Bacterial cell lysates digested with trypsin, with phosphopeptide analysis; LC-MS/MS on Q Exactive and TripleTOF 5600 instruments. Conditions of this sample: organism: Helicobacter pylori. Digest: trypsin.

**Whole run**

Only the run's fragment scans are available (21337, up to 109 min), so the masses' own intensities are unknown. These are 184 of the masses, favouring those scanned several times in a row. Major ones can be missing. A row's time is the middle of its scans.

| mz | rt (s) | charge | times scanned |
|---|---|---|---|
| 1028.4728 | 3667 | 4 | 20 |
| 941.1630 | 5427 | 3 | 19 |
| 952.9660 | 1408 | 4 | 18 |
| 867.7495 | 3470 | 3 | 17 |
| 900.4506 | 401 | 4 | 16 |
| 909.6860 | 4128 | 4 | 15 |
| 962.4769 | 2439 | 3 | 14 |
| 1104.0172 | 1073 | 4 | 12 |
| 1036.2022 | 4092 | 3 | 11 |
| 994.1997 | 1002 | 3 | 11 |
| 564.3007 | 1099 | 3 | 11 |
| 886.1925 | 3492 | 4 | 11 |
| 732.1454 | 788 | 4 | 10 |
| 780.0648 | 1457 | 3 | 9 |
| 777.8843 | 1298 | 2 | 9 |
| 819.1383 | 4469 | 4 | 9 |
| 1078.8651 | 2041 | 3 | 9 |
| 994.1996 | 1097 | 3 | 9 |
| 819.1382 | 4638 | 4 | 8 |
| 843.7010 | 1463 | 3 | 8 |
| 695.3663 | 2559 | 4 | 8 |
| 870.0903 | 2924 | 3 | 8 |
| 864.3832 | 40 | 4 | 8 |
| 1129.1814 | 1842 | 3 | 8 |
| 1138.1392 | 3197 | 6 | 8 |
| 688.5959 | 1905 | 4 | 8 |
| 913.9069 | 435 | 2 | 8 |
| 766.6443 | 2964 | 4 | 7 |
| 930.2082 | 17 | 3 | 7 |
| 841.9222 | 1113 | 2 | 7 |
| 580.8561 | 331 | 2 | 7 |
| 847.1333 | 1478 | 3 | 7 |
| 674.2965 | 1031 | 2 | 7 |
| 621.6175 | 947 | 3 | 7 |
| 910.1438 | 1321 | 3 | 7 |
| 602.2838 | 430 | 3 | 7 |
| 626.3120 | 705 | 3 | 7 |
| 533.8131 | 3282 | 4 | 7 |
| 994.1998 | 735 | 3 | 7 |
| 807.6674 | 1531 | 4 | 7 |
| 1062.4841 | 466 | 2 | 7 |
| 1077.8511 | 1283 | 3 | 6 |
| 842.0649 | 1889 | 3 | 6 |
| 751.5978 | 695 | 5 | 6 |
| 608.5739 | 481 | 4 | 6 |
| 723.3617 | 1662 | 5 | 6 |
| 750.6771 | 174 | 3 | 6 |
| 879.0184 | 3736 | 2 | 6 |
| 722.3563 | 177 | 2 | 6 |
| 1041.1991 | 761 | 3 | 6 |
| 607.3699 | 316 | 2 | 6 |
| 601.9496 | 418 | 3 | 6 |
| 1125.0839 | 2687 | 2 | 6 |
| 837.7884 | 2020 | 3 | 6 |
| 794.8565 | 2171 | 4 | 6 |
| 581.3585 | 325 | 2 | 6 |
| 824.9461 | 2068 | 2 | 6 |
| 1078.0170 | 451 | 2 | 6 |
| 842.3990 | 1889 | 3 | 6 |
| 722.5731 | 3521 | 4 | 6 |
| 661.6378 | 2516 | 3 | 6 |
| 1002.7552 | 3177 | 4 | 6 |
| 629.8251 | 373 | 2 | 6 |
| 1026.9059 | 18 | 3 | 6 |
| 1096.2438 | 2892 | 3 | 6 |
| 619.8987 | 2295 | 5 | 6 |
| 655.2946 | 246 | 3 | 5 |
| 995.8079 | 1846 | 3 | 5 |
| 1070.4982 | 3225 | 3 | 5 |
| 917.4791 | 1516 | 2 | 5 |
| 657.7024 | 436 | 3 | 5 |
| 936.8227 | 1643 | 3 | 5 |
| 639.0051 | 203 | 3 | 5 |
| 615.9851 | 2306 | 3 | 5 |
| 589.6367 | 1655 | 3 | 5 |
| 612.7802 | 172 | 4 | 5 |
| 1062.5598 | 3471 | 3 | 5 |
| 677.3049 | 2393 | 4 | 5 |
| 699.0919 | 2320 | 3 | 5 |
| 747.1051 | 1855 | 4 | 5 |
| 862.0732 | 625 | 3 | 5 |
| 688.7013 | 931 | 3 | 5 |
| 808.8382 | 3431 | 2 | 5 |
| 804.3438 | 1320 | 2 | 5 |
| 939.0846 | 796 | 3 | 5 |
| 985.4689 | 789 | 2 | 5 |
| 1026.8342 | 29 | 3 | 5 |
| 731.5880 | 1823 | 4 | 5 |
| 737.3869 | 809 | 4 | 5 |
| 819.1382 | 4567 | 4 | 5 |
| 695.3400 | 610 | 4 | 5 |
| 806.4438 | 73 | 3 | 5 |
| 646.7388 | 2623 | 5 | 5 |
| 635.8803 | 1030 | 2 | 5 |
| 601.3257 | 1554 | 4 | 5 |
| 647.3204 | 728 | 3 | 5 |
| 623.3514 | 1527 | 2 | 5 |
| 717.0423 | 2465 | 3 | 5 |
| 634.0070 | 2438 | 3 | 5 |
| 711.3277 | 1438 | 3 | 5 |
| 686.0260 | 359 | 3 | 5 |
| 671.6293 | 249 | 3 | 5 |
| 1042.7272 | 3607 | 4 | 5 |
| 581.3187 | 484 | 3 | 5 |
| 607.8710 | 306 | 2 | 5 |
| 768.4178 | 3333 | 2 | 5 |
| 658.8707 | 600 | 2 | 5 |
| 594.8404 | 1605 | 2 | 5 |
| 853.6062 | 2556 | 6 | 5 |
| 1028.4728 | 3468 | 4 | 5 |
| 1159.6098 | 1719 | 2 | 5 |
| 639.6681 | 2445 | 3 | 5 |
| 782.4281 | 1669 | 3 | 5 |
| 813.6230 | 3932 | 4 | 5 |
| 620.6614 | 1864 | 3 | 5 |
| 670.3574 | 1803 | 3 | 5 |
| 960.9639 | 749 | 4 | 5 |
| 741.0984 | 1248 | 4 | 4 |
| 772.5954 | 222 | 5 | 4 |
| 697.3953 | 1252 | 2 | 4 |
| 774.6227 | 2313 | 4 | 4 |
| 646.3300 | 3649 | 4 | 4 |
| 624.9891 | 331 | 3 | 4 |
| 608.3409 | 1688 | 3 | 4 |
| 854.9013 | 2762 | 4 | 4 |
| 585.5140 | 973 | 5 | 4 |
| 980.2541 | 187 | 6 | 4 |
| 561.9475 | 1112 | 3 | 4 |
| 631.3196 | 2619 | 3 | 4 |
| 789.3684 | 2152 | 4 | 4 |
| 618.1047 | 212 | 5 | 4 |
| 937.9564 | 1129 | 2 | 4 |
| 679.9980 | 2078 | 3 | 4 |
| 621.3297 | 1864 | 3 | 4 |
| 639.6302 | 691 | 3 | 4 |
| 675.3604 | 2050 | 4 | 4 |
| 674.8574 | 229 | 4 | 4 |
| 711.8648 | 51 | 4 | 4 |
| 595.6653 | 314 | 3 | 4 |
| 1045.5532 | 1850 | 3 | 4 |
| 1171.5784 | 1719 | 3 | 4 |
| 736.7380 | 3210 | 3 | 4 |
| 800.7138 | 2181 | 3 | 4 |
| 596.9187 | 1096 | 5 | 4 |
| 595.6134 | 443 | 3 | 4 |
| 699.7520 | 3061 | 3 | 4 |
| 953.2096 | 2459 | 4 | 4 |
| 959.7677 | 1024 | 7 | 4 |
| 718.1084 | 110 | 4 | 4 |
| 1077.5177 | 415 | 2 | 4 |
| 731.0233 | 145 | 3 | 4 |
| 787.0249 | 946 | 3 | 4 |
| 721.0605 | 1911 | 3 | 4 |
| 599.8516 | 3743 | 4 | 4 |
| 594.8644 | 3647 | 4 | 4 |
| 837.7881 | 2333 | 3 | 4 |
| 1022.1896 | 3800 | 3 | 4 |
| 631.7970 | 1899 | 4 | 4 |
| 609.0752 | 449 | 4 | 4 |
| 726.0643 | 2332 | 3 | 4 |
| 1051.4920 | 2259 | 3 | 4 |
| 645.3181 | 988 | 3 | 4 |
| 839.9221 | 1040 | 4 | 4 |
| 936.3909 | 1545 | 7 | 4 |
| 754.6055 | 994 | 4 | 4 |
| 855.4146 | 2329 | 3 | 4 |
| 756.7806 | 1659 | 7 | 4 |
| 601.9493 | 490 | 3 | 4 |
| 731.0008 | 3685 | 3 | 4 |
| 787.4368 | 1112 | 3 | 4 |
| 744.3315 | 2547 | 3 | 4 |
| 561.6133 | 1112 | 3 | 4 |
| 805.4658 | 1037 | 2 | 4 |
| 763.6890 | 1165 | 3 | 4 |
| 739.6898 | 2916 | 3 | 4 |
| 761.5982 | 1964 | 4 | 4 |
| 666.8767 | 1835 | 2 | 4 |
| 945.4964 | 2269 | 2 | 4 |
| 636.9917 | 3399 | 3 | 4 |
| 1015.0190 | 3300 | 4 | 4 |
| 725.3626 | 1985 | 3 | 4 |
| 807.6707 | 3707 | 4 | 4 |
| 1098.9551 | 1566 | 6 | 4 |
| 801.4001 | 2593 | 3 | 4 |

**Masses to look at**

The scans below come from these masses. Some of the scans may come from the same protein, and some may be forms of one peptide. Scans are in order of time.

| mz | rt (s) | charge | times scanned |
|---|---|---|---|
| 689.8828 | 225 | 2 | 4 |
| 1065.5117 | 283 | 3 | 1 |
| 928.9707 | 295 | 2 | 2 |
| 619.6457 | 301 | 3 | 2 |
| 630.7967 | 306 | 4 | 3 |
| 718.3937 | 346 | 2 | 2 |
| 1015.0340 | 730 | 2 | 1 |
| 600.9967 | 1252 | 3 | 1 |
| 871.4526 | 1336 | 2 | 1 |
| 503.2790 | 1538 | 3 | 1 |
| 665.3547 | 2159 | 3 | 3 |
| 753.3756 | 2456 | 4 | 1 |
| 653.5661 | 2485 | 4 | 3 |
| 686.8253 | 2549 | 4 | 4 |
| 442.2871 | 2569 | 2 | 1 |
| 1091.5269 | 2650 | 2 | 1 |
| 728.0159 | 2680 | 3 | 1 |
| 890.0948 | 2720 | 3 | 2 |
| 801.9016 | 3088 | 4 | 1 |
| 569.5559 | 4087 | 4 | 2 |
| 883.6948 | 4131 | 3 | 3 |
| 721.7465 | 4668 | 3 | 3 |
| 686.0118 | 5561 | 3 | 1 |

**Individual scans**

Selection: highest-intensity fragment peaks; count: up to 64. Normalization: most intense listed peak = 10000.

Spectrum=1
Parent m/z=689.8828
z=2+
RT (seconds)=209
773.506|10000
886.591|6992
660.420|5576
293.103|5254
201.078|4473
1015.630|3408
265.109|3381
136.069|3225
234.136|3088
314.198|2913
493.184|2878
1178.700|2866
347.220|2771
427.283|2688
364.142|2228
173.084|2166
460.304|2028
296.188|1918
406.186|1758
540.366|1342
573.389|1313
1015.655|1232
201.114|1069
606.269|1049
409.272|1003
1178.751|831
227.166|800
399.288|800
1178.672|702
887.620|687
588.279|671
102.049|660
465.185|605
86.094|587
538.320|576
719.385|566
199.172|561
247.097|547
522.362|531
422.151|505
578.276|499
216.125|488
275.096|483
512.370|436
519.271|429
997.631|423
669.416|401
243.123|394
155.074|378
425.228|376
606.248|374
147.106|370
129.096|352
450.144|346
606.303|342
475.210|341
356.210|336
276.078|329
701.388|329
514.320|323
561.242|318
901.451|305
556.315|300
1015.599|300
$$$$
Possible identities:
1. AEYEILSLLISK	0.99
Labelled peaks: 86.094: Imm-L/I; 347.220: y3; 356.210: int(EIL); 364.142: b3; 422.151: int(EYE); 427.283: int(ILSL); 460.304: y4; 493.184: b4; 519.271: int(YEIL); 573.389: y5; 578.276: a5; 606.269: b5; 660.420: y6; 773.506: y7; 886.591: y8; 901.451: b8-18; 997.631: y9-18; 1015.630: y9; 1178.700: y10

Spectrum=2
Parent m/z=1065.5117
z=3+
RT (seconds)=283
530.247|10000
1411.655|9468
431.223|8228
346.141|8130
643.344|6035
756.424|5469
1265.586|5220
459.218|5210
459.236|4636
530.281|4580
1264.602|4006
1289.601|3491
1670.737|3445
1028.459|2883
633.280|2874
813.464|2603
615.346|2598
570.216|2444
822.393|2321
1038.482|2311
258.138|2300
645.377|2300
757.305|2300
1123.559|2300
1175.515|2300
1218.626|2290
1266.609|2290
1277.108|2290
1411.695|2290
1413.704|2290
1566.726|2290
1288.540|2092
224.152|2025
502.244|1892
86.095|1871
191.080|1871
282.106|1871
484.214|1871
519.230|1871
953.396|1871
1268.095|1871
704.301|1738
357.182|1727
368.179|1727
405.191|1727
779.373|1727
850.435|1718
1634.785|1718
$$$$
Possible identities:
1. [Gln->pyro-Glu]-QPHLAILGMGTDGHTASLFPETSAFLNEEK	0.90
Labelled peaks: 86.095: Imm-L/I; 191.080: b2-18; 405.191: y3; 459.236: b4; 530.281: b5; 643.344: b6; 813.464: b8; 850.435: y7; 1038.482: y19-17^2+; 1264.602: y11; 1268.095: y24-17^2+; 1411.655: y12; 1411.695: b14; 1566.726: b16-17

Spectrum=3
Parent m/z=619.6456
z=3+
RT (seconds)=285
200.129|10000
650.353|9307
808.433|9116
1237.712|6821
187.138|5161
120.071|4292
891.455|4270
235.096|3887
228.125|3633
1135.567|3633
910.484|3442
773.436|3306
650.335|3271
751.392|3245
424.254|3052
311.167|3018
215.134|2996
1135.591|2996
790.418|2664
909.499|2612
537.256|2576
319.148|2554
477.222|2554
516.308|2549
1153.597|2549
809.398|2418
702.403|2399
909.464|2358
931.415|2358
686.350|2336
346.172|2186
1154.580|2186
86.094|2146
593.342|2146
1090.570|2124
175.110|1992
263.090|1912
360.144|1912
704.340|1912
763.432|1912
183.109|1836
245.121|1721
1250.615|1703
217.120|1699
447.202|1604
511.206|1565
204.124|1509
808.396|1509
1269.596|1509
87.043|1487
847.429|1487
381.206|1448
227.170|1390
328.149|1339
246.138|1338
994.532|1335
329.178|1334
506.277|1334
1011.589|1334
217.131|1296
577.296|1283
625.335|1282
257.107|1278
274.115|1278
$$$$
Possible identities:
1. NITIFDPFTGTGSFIAR	0.90
Labelled peaks: 86.094: Imm-L/I; 311.167: b3-18; 329.178: b3; 346.172: int(PFT); 424.254: b4-18; 577.296: y11^2+; 593.342: y5; 650.353: y6; 686.350: b6-18; 704.340: b6; 751.392: y7; 790.418: y8-18; 808.433: y8; 891.455: y9-18; 909.464: y9; 1135.591: y11-18; 1153.597: y11; 1250.615: y12-18

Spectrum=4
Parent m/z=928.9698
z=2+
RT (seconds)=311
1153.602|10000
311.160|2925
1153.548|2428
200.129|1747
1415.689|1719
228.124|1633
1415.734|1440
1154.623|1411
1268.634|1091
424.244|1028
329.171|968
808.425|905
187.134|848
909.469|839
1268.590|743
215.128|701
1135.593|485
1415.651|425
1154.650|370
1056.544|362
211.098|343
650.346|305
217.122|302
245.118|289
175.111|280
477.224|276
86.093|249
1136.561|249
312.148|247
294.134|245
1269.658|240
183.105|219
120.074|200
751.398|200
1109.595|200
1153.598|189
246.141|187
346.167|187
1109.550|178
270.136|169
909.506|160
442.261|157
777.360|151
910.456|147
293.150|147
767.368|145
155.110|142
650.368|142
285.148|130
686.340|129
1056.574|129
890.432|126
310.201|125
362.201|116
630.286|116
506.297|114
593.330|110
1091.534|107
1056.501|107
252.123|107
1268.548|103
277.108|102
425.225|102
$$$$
Same neutral mass as scan 3, in a different charge state and at about the same time. Recurring here: that scan's y5, y6, y7, y8, y9 and y11.
Possible identities:
1. NITIFDPFTGTGSFIAR	0.99
Labelled peaks: 86.093: Imm-L/I; 312.148: b3-17; 442.261: b4; 506.297: y4; 593.330: y5; 650.368: y6; 686.340: b6-18; 751.398: y7; 808.425: y8; 909.469: y9; 1056.544: y10; 1135.593: y11-18; 1136.561: y11-17; 1153.602: y11; 1268.634: y12; 1415.689: y13

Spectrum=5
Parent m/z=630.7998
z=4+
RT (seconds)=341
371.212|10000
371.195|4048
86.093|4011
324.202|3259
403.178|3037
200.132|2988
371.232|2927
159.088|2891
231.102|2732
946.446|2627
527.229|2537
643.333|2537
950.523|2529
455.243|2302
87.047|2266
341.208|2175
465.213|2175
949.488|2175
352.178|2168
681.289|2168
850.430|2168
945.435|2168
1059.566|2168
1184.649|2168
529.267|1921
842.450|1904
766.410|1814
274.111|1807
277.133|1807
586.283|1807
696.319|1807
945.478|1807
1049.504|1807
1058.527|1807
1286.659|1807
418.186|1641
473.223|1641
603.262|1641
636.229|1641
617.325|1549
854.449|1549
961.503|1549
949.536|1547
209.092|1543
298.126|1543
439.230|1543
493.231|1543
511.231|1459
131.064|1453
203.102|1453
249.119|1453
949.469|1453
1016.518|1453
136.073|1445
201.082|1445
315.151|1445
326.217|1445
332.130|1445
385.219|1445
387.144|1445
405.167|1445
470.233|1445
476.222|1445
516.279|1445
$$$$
Possible identities:
1. EFQAC[Carbamidomethyl]VSWNINLLDSLTHASSK	0.60
Labelled peaks: 86.093: Imm-L/I; 159.088: Imm-W; 249.119: a2; 405.167: b3; 473.223: y9^2+; 476.222: b4; 529.267: y5; 636.229: b5; 643.333: y12^2+; 945.478: y9; 1049.504: y19-18^2+; 1058.527: y10

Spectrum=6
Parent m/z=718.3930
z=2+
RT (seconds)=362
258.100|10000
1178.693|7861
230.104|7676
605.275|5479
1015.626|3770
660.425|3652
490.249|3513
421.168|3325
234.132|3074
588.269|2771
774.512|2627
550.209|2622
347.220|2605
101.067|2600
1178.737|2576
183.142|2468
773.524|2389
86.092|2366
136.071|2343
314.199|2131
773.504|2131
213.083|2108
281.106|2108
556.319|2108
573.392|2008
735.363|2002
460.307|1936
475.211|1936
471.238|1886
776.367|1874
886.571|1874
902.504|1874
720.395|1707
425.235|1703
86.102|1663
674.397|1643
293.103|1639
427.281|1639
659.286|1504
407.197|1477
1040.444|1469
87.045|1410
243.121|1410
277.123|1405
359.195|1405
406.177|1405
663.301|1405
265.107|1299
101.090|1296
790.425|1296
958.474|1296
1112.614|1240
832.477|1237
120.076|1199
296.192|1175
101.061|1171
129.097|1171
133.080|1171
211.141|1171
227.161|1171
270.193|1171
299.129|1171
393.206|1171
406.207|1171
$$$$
Relative to scan 1, this peptide measures about 57.02 Da heavier. Recurring here: scan 1's y3, y4, y5, y6, y7, y9 and y10. Shifted by that mass: that scan's b3 to 421.168, b4 to 550.209, b5 to 663.301.
Possible identities:
1. [Carbamidomethyl]-AEYEILSLLISK	0.60
2. AE[Carbamidomethyl]YEILSLLISK	0.10
Labelled peaks (best match): 347.220: y3; 421.168: b3; 460.307: y4; 550.209: b4; 573.392: y5; 660.425: y6; 663.301: b5; 773.504: y7; 776.367: b6; 958.474: b8-18; 1015.626: y9; 1178.693: y10

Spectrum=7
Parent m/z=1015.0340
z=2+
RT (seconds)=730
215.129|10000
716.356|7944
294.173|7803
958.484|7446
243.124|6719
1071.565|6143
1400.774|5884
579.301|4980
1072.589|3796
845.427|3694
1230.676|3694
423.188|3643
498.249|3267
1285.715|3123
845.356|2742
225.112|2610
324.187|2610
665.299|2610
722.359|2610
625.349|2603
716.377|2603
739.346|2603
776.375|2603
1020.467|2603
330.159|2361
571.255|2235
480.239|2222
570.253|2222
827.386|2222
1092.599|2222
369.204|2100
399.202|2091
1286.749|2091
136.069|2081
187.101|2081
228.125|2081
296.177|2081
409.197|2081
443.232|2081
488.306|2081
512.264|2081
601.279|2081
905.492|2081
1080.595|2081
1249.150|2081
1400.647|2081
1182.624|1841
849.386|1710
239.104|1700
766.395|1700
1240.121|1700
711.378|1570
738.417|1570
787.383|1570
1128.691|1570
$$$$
Possible identities:
1. EIVSSLDTILLEHGIDFK	0.90
Labelled peaks: 324.187: b3-18; 498.249: b5-18; 716.377: y6; 845.427: b8; 958.484: y8; 1071.565: y9; 1285.715: y11

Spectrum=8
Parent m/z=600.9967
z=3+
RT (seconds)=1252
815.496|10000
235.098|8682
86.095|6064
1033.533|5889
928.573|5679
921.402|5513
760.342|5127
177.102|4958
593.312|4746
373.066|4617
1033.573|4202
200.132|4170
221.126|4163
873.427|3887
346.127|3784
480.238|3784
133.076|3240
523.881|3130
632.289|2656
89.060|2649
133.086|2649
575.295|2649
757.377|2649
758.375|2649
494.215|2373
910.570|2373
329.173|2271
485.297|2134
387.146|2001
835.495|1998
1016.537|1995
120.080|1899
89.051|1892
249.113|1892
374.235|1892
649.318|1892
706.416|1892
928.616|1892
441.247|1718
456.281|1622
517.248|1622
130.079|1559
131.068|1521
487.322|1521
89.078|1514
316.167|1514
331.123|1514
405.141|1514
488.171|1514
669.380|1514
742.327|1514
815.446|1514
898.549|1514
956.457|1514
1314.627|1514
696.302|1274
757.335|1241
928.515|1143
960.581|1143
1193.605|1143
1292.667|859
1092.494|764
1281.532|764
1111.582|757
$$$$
Possible identities:
1. [Carbamidomethyl]-AVTTSDQILNTLLNLK	0.35
Labelled peaks: 86.095: Imm-L/I; 331.123: int(SDQ); 374.235: y3; 456.281: y8-17^2+; 487.322: y4; 632.289: b6; 742.327: b7-18; 760.342: b7; 815.496: y7; 873.427: b8; 910.570: y8-18; 928.573: y8

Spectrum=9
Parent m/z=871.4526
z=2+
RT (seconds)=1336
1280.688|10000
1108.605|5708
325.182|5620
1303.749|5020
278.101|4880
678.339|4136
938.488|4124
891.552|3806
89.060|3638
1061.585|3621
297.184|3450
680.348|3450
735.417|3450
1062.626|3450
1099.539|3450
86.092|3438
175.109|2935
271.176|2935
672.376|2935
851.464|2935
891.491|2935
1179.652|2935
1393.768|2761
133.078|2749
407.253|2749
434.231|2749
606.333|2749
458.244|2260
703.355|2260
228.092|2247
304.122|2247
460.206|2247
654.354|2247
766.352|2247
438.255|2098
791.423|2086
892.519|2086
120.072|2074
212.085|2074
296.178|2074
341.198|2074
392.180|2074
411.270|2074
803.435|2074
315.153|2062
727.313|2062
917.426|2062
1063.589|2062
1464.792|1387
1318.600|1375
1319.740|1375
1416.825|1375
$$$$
Possible identities:
1. YGGAITAGLFLNEFIR	0.90
Labelled peaks: 271.176: y2-17; 791.423: y6; 1108.605: y9; 1179.652: y10; 1280.688: y11; 1393.768: y12; 1464.792: y13

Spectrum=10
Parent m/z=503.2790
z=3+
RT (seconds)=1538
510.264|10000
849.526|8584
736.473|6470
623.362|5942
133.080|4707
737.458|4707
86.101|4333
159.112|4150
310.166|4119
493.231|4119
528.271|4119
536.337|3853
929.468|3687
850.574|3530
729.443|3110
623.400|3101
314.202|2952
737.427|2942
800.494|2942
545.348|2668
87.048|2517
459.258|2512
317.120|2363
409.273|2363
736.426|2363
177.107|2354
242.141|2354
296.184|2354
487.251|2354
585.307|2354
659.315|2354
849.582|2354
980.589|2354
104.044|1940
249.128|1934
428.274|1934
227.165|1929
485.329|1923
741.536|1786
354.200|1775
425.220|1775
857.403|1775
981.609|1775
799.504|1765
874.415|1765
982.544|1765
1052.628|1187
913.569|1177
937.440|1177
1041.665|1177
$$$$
Possible identities:
1. SVGVNAMILSLLYK	0.90
Labelled peaks: 159.112: a2; 510.264: b6-18; 528.271: b6; 536.337: y4; 623.362: y5; 659.315: b7; 736.473: y6; 849.526: y7; 980.589: y8

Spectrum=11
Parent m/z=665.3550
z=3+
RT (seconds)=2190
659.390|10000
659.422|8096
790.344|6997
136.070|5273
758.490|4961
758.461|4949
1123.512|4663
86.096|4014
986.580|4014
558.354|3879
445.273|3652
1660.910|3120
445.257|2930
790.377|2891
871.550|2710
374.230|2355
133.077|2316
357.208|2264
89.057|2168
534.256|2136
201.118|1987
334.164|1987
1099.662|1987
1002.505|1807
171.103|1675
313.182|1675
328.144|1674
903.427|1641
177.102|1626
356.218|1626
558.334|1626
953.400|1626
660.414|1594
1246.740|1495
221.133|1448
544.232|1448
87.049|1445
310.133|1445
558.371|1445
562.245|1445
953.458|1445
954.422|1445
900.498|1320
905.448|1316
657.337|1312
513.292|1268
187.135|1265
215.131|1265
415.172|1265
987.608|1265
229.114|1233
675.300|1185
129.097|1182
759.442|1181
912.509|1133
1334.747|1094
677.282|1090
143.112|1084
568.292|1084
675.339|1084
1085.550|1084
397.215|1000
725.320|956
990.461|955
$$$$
Possible identities:
1. GIYPTESFIDIVTLAQVK	0.99
Labelled peaks: 86.096: Imm-L/I; 313.182: int(LAQ); 357.208: y3-17; 374.230: y3; 445.273: y4; 558.354: y5; 562.245: int(PTESF); 659.390: y6; 758.490: y7; 871.550: y8; 912.509: y16^2+; 986.580: y9; 1099.662: y10; 1123.512: b10; 1246.740: y11; 1660.910: y15

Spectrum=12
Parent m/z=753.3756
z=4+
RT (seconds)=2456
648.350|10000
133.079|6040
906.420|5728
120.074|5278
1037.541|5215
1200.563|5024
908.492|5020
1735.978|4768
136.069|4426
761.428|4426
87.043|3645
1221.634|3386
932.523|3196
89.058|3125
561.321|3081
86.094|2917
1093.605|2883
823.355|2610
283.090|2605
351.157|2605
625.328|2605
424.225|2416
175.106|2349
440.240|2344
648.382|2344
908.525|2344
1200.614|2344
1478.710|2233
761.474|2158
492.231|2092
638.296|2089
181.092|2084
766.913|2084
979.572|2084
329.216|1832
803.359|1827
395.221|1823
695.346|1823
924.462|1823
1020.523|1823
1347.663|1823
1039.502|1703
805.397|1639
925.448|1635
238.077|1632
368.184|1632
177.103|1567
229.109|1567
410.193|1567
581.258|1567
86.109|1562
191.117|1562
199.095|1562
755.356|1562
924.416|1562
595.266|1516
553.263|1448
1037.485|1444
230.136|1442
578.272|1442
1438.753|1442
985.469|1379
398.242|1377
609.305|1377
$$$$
Possible identities:
1. SLNHELETLYFMPTLQNAFISSSIVR	0.90
Labelled peaks: 86.094: Imm-L/I; 581.258: b5; 766.913: y14^2+; 805.397: b7-18; 906.420: b8-18; 908.525: y8; 979.572: y9; 1037.541: b9; 1093.605: y10; 1347.663: b11; 1478.710: b12

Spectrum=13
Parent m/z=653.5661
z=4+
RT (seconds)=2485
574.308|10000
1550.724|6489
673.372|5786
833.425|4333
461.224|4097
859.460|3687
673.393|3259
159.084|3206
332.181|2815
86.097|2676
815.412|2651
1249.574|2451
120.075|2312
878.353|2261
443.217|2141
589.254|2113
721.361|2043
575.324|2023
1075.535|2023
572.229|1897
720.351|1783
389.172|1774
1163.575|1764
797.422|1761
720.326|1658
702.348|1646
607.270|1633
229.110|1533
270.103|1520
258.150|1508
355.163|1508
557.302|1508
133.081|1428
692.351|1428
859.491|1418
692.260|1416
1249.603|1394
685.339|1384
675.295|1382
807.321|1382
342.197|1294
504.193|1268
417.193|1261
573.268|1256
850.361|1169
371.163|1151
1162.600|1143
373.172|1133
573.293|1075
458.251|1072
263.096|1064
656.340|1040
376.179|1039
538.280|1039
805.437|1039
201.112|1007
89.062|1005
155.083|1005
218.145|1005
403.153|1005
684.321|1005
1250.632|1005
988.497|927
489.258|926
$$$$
Possible identities:
1. LSSGIDFIIDPGFSSSEWVLENAK	0.90
Labelled peaks: 86.097: Imm-L/I; 218.145: y2; 342.197: int(IID); 373.172: int(SGID); 443.217: y4-18; 458.251: b5; 461.224: y4; 538.280: y9^2+; 557.302: y5-17; 573.268: y10-17^2+; 573.293: b6; 574.308: y5; 673.393: y6; 702.348: b7-18; 720.351: b7; 805.437: a8; 815.412: b8-18; 833.425: b8; 859.460: y7; 988.497: y8; 1075.535: y9; 1249.603: y11; 1550.724: y14

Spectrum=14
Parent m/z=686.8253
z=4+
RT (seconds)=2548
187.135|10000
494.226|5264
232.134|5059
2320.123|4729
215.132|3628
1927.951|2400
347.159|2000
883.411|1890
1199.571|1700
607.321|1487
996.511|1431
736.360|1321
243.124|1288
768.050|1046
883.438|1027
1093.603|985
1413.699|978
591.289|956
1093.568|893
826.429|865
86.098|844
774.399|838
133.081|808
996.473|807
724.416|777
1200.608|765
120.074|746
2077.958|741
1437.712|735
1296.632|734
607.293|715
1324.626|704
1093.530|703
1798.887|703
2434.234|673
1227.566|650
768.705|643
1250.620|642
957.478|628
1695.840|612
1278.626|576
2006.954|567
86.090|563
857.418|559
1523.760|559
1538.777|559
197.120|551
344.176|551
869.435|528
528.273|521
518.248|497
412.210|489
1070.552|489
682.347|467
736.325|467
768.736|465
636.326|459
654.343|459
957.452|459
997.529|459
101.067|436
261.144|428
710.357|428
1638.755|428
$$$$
Possible identities:
1. M[Oxidation]LEIYSTQAKASM[Oxidation]DLVNQAWEGVK	0.45
Labelled peaks: 86.098: Imm-L/I; 591.289: b10^2+; 682.347: parent-18^4+; 996.511: y18^2+; 1927.951: b17

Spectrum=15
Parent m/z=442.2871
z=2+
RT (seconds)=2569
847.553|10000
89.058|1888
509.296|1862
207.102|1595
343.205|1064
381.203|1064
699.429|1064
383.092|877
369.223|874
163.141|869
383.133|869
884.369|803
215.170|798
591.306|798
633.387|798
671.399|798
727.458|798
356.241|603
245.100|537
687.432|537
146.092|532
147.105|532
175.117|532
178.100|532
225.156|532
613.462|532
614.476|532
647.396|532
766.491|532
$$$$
Possible identities: no confident match

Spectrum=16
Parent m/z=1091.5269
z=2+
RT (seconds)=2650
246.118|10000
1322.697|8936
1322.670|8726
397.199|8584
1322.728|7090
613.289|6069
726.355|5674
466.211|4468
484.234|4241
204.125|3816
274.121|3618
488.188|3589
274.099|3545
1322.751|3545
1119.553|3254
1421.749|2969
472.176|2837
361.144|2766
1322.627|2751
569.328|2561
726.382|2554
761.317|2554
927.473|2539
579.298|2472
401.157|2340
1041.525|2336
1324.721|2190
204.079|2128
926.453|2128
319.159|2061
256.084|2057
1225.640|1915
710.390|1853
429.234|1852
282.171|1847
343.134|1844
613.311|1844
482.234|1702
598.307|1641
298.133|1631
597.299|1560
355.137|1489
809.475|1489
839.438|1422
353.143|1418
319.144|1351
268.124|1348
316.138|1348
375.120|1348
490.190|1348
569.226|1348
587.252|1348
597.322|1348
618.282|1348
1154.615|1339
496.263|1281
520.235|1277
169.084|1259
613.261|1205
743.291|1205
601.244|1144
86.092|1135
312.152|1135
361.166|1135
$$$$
Possible identities: unassigned

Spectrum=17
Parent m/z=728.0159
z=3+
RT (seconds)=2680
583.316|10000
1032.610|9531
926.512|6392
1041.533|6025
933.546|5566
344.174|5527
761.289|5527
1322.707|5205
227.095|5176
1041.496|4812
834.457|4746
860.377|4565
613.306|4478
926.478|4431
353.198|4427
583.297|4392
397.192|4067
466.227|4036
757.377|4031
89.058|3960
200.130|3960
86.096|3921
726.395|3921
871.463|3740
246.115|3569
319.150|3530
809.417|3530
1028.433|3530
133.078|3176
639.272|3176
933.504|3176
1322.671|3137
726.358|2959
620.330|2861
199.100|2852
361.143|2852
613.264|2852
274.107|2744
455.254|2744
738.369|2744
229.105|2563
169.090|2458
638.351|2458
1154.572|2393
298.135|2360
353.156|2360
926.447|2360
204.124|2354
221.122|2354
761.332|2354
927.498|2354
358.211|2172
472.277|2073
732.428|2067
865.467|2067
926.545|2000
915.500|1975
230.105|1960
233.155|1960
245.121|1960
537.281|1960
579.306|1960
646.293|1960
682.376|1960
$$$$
Possible identities: no confident match

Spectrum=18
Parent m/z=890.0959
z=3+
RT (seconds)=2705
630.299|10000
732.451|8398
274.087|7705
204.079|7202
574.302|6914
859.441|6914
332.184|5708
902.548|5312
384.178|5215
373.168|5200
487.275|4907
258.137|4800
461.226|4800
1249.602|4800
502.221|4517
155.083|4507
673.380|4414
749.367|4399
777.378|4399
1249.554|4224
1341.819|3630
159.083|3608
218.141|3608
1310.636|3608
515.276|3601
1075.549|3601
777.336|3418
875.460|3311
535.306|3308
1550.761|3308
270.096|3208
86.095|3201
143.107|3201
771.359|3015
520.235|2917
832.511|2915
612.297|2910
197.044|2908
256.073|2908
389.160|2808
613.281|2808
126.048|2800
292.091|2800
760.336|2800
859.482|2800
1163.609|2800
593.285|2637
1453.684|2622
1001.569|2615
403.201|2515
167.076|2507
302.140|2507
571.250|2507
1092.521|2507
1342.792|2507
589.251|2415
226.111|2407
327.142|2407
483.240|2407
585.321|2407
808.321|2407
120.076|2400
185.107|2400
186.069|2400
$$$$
Possible identities:
1. [Carbamidomethyl]-LSSGIDFIIDPGFSSSEWVLENAK	0.40
Labelled peaks: 86.095: Imm-L/I; 373.168: int(SGID); 384.178: b4-18; 461.226: y4; 515.276: b5; 612.297: b6-18; 630.299: b6; 673.380: y6; 777.378: b7; 859.482: y7; 1075.549: y9; 1249.602: y11; 1453.684: y13; 1550.761: y14

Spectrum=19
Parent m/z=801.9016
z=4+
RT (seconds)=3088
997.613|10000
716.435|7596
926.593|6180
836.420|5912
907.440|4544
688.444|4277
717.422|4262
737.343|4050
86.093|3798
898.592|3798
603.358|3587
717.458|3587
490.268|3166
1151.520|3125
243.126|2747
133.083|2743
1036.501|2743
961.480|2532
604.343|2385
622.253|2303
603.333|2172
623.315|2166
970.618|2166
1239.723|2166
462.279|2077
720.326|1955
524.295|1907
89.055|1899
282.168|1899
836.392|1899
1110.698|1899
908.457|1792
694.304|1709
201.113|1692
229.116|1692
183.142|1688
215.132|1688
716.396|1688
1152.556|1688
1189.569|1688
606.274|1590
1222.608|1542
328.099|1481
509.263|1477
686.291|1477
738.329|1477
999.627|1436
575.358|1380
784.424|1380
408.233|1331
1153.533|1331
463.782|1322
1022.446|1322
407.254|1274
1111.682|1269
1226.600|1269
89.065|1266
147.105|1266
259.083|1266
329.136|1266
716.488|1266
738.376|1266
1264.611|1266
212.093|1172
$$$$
Possible identities:
1. RGYIILPIALEESEIENLDEAVNNTNFK	0.98
Labelled peaks: 86.093: Imm-L/I; 407.254: b7^2+; 462.279: a4; 490.268: b4; 509.263: y4; 603.358: b5; 606.274: y5-17; 623.315: y5; 688.444: a6; 716.435: b6; 720.326: y6-17; 737.343: y6; 784.424: b14-17^2+; 836.420: y7; 907.440: y8; 926.593: b8; 997.613: b9; 1036.501: y9; 1110.698: b10; 1151.520: y10; 1239.723: b11; 1264.611: y11

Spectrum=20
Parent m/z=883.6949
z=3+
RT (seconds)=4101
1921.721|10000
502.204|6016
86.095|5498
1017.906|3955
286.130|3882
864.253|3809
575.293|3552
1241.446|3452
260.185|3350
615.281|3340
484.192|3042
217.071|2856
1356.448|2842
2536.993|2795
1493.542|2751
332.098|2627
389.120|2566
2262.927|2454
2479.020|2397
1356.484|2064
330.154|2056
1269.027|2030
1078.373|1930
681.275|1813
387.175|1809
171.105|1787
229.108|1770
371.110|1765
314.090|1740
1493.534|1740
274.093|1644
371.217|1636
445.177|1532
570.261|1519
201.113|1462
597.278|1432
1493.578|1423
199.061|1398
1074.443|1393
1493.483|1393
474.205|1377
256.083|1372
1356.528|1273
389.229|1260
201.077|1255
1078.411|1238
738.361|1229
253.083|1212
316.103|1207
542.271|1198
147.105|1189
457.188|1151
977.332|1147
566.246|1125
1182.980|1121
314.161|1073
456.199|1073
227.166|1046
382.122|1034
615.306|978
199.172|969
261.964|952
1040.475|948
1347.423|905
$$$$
Possible identities:
1. GLDTAVDMEDFFDEVLDDEAM[Oxidation]QK	0.50
2. GLDTAVDM[Oxidation]EDFFDEVLDDEAMQK	0.10
Labelled peaks (best match): 86.095: Imm-L/I; 474.205: y8-18^2+; 597.278: y10^2+; 2262.927: y19; 2479.020: y21

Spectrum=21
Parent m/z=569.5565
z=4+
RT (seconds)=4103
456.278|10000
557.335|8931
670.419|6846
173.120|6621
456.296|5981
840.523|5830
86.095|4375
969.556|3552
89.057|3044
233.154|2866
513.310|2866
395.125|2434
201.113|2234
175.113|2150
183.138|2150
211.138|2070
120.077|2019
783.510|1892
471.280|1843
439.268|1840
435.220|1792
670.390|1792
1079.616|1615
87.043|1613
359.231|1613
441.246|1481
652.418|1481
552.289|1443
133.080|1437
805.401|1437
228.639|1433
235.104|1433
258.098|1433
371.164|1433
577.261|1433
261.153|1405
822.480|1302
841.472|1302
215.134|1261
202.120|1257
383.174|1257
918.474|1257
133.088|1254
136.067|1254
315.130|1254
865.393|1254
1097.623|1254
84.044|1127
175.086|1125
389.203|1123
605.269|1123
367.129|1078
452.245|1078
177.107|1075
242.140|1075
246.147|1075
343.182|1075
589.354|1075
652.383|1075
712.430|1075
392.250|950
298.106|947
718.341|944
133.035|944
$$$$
Possible identities:
1. SIYAC[Carbamidomethyl]PILFLQEGILTPIAR	0.99
Labelled peaks: 84.044: Imm-E-18; 86.095: Imm-L/I; 120.077: Imm-F; 315.130: int(QEG); 359.231: y3; 392.250: y7^2+; 435.220: b4; 439.268: y4-17; 456.296: y4; 557.335: y5; 652.418: y6-18; 670.390: y12-18^2+; 670.419: y6; 712.430: int(PILFLQ); 783.510: y7; 805.401: b7; 840.523: y8; 918.474: b8; 969.556: y9; 1079.616: y10-18; 1097.623: y10

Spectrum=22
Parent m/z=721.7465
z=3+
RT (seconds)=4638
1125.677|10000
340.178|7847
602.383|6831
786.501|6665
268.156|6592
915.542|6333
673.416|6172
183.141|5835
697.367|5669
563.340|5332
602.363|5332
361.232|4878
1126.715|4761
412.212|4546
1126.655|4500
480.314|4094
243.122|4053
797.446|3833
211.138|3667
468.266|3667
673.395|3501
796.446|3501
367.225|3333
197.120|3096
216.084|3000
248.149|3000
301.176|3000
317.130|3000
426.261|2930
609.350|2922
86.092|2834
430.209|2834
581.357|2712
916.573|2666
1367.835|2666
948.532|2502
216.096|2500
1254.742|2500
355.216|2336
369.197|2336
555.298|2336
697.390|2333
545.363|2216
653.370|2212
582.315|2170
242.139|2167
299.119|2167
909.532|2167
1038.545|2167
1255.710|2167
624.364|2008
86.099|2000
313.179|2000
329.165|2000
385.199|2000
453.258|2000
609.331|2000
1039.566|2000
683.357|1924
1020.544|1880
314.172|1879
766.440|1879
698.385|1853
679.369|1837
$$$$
Possible identities:
1. SGAITPVAVLEPIEIAGAIITK	0.90
Labelled peaks: 216.096: b3; 412.212: b5-18; 480.314: int(PVAVL); 545.363: y5; 563.340: y11^2+; 602.383: y6; 673.416: y7; 679.369: b8-18; 697.390: b8; 786.501: y8; 796.446: b9; 909.532: b10; 915.542: y9; 1125.677: y11

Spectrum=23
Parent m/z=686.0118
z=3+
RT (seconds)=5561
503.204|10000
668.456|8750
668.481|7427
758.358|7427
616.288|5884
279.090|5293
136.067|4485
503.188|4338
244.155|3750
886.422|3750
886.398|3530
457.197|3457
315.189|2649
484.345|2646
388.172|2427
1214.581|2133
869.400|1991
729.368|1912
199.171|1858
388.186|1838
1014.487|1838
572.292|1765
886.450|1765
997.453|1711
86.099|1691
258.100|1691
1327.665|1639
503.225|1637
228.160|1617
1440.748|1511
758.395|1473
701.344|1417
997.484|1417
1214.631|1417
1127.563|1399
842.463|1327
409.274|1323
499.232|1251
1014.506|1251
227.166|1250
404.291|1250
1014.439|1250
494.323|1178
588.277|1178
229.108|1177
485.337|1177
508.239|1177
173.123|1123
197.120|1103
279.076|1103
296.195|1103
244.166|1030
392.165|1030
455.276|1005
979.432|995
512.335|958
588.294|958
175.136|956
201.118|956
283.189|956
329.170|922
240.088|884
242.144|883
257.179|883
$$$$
Possible identities:
1. [Gln->pyro-Glu]-QLYDLLLSIQQGEQEAPK	0.99
Labelled peaks: 244.166: y2; 388.186: b3; 499.232: y9-17^2+; 503.204: b4; 572.292: y5; 588.294: a5; 616.288: b5; 701.344: y6; 729.368: b6; 758.358: y7; 842.463: b7; 869.400: y8-17; 886.422: y8; 997.453: y9-17; 1014.487: y9; 1127.563: y10; 1214.581: y11; 1327.665: y12; 1440.748: y13

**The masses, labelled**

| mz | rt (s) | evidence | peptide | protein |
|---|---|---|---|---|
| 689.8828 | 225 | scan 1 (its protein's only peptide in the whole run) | AEYEILSLLISK | arsR (rests on one peptide) |
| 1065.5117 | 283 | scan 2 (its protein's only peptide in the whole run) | [Gln->pyro-Glu]-QPHLAILGMGTDGHTASLFPETSAFLNEEK | pgl (rests on one peptide) |
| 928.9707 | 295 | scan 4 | NITIFDPFTGTGSFIAR | DEAD/DEAH box helicase (A0A438ZMB3) |
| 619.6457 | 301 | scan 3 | NITIFDPFTGTGSFIAR | DEAD/DEAH box helicase (A0A438ZMB3) |
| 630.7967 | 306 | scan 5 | EFQAC[Carbamidomethyl]VSWNINLLDSLTHASSK (uncertain) | tenA, if the peptide is right |
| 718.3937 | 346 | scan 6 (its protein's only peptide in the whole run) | [Carbamidomethyl]-AEYEILSLLISK (uncertain) | arsR, if the peptide is right (rests on one peptide) |
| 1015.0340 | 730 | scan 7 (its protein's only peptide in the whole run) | EIVSSLDTILLEHGIDFK | a variant or close relative of Uroporphyrinogen-III synthase (A0AB37UYT3) (rests on one peptide) |
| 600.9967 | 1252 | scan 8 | [Carbamidomethyl]-AVTTSDQILNTLLNLK (only a guess) | flgE, if the peptide is right |
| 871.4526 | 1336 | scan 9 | YGGAITAGLFLNEFIR | pepA |
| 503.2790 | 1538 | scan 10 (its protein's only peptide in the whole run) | SVGVNAMILSLLYK | DNA translocase FtsK (A0A7K1NYN7) (rests on one peptide) |
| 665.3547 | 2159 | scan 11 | GIYPTESFIDIVTLAQVK | Outer membrane protein (A0AAD1G3Q6) |
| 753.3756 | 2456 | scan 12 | SLNHELETLYFMPTLQNAFISSSIVR | coaD |
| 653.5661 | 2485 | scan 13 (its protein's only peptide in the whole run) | LSSGIDFIIDPGFSSSEWVLENAK | Metallo-hydrolase (A0AAD1DAY1) (rests on one peptide) |
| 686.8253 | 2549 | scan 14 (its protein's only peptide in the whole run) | M[Oxidation]LEIYSTQAKASM[Oxidation]DLVNQAWEGVK (only a guess) | 5-amino-6-(5-phosphoribosylamino)uracil reductase (A0AB73QR74), if the peptide is right (rests on one peptide) |
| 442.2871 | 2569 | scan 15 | unknown | - |
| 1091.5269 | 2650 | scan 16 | unknown | - |
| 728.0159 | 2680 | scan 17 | unknown | - |
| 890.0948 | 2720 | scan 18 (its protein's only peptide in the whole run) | [Carbamidomethyl]-LSSGIDFIIDPGFSSSEWVLENAK (only a guess) | Metallo-hydrolase (A0AAD1DAY1), if the peptide is right (rests on one peptide) |
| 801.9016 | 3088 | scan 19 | RGYIILPIALEESEIENLDEAVNNTNFK | a variant or close relative of DEAD/DEAH box helicase (A0A438ZMB3) |
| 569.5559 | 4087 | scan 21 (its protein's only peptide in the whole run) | SIYAC[Carbamidomethyl]PILFLQEGILTPIAR | pyrG (rests on one peptide) |
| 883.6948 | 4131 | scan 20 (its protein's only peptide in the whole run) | GLDTAVDMEDFFDEVLDDEAM[Oxidation]QK (only a guess) | hrgA, if the peptide is right (rests on one peptide) |
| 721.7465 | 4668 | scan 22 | SGAITPVAVLEPIEIAGAIITK | a variant or close relative of ligA |
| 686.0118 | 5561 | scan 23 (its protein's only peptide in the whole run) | [Gln->pyro-Glu]-QLYDLLLSIQQGEQEAPK | ilvE (rests on one peptide) |

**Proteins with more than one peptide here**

- Scans 3, 4 and 19: 2 peptides of DEAD/DEAH box helicase (EC574_01380, A0A438ZMB3) or of its close relatives.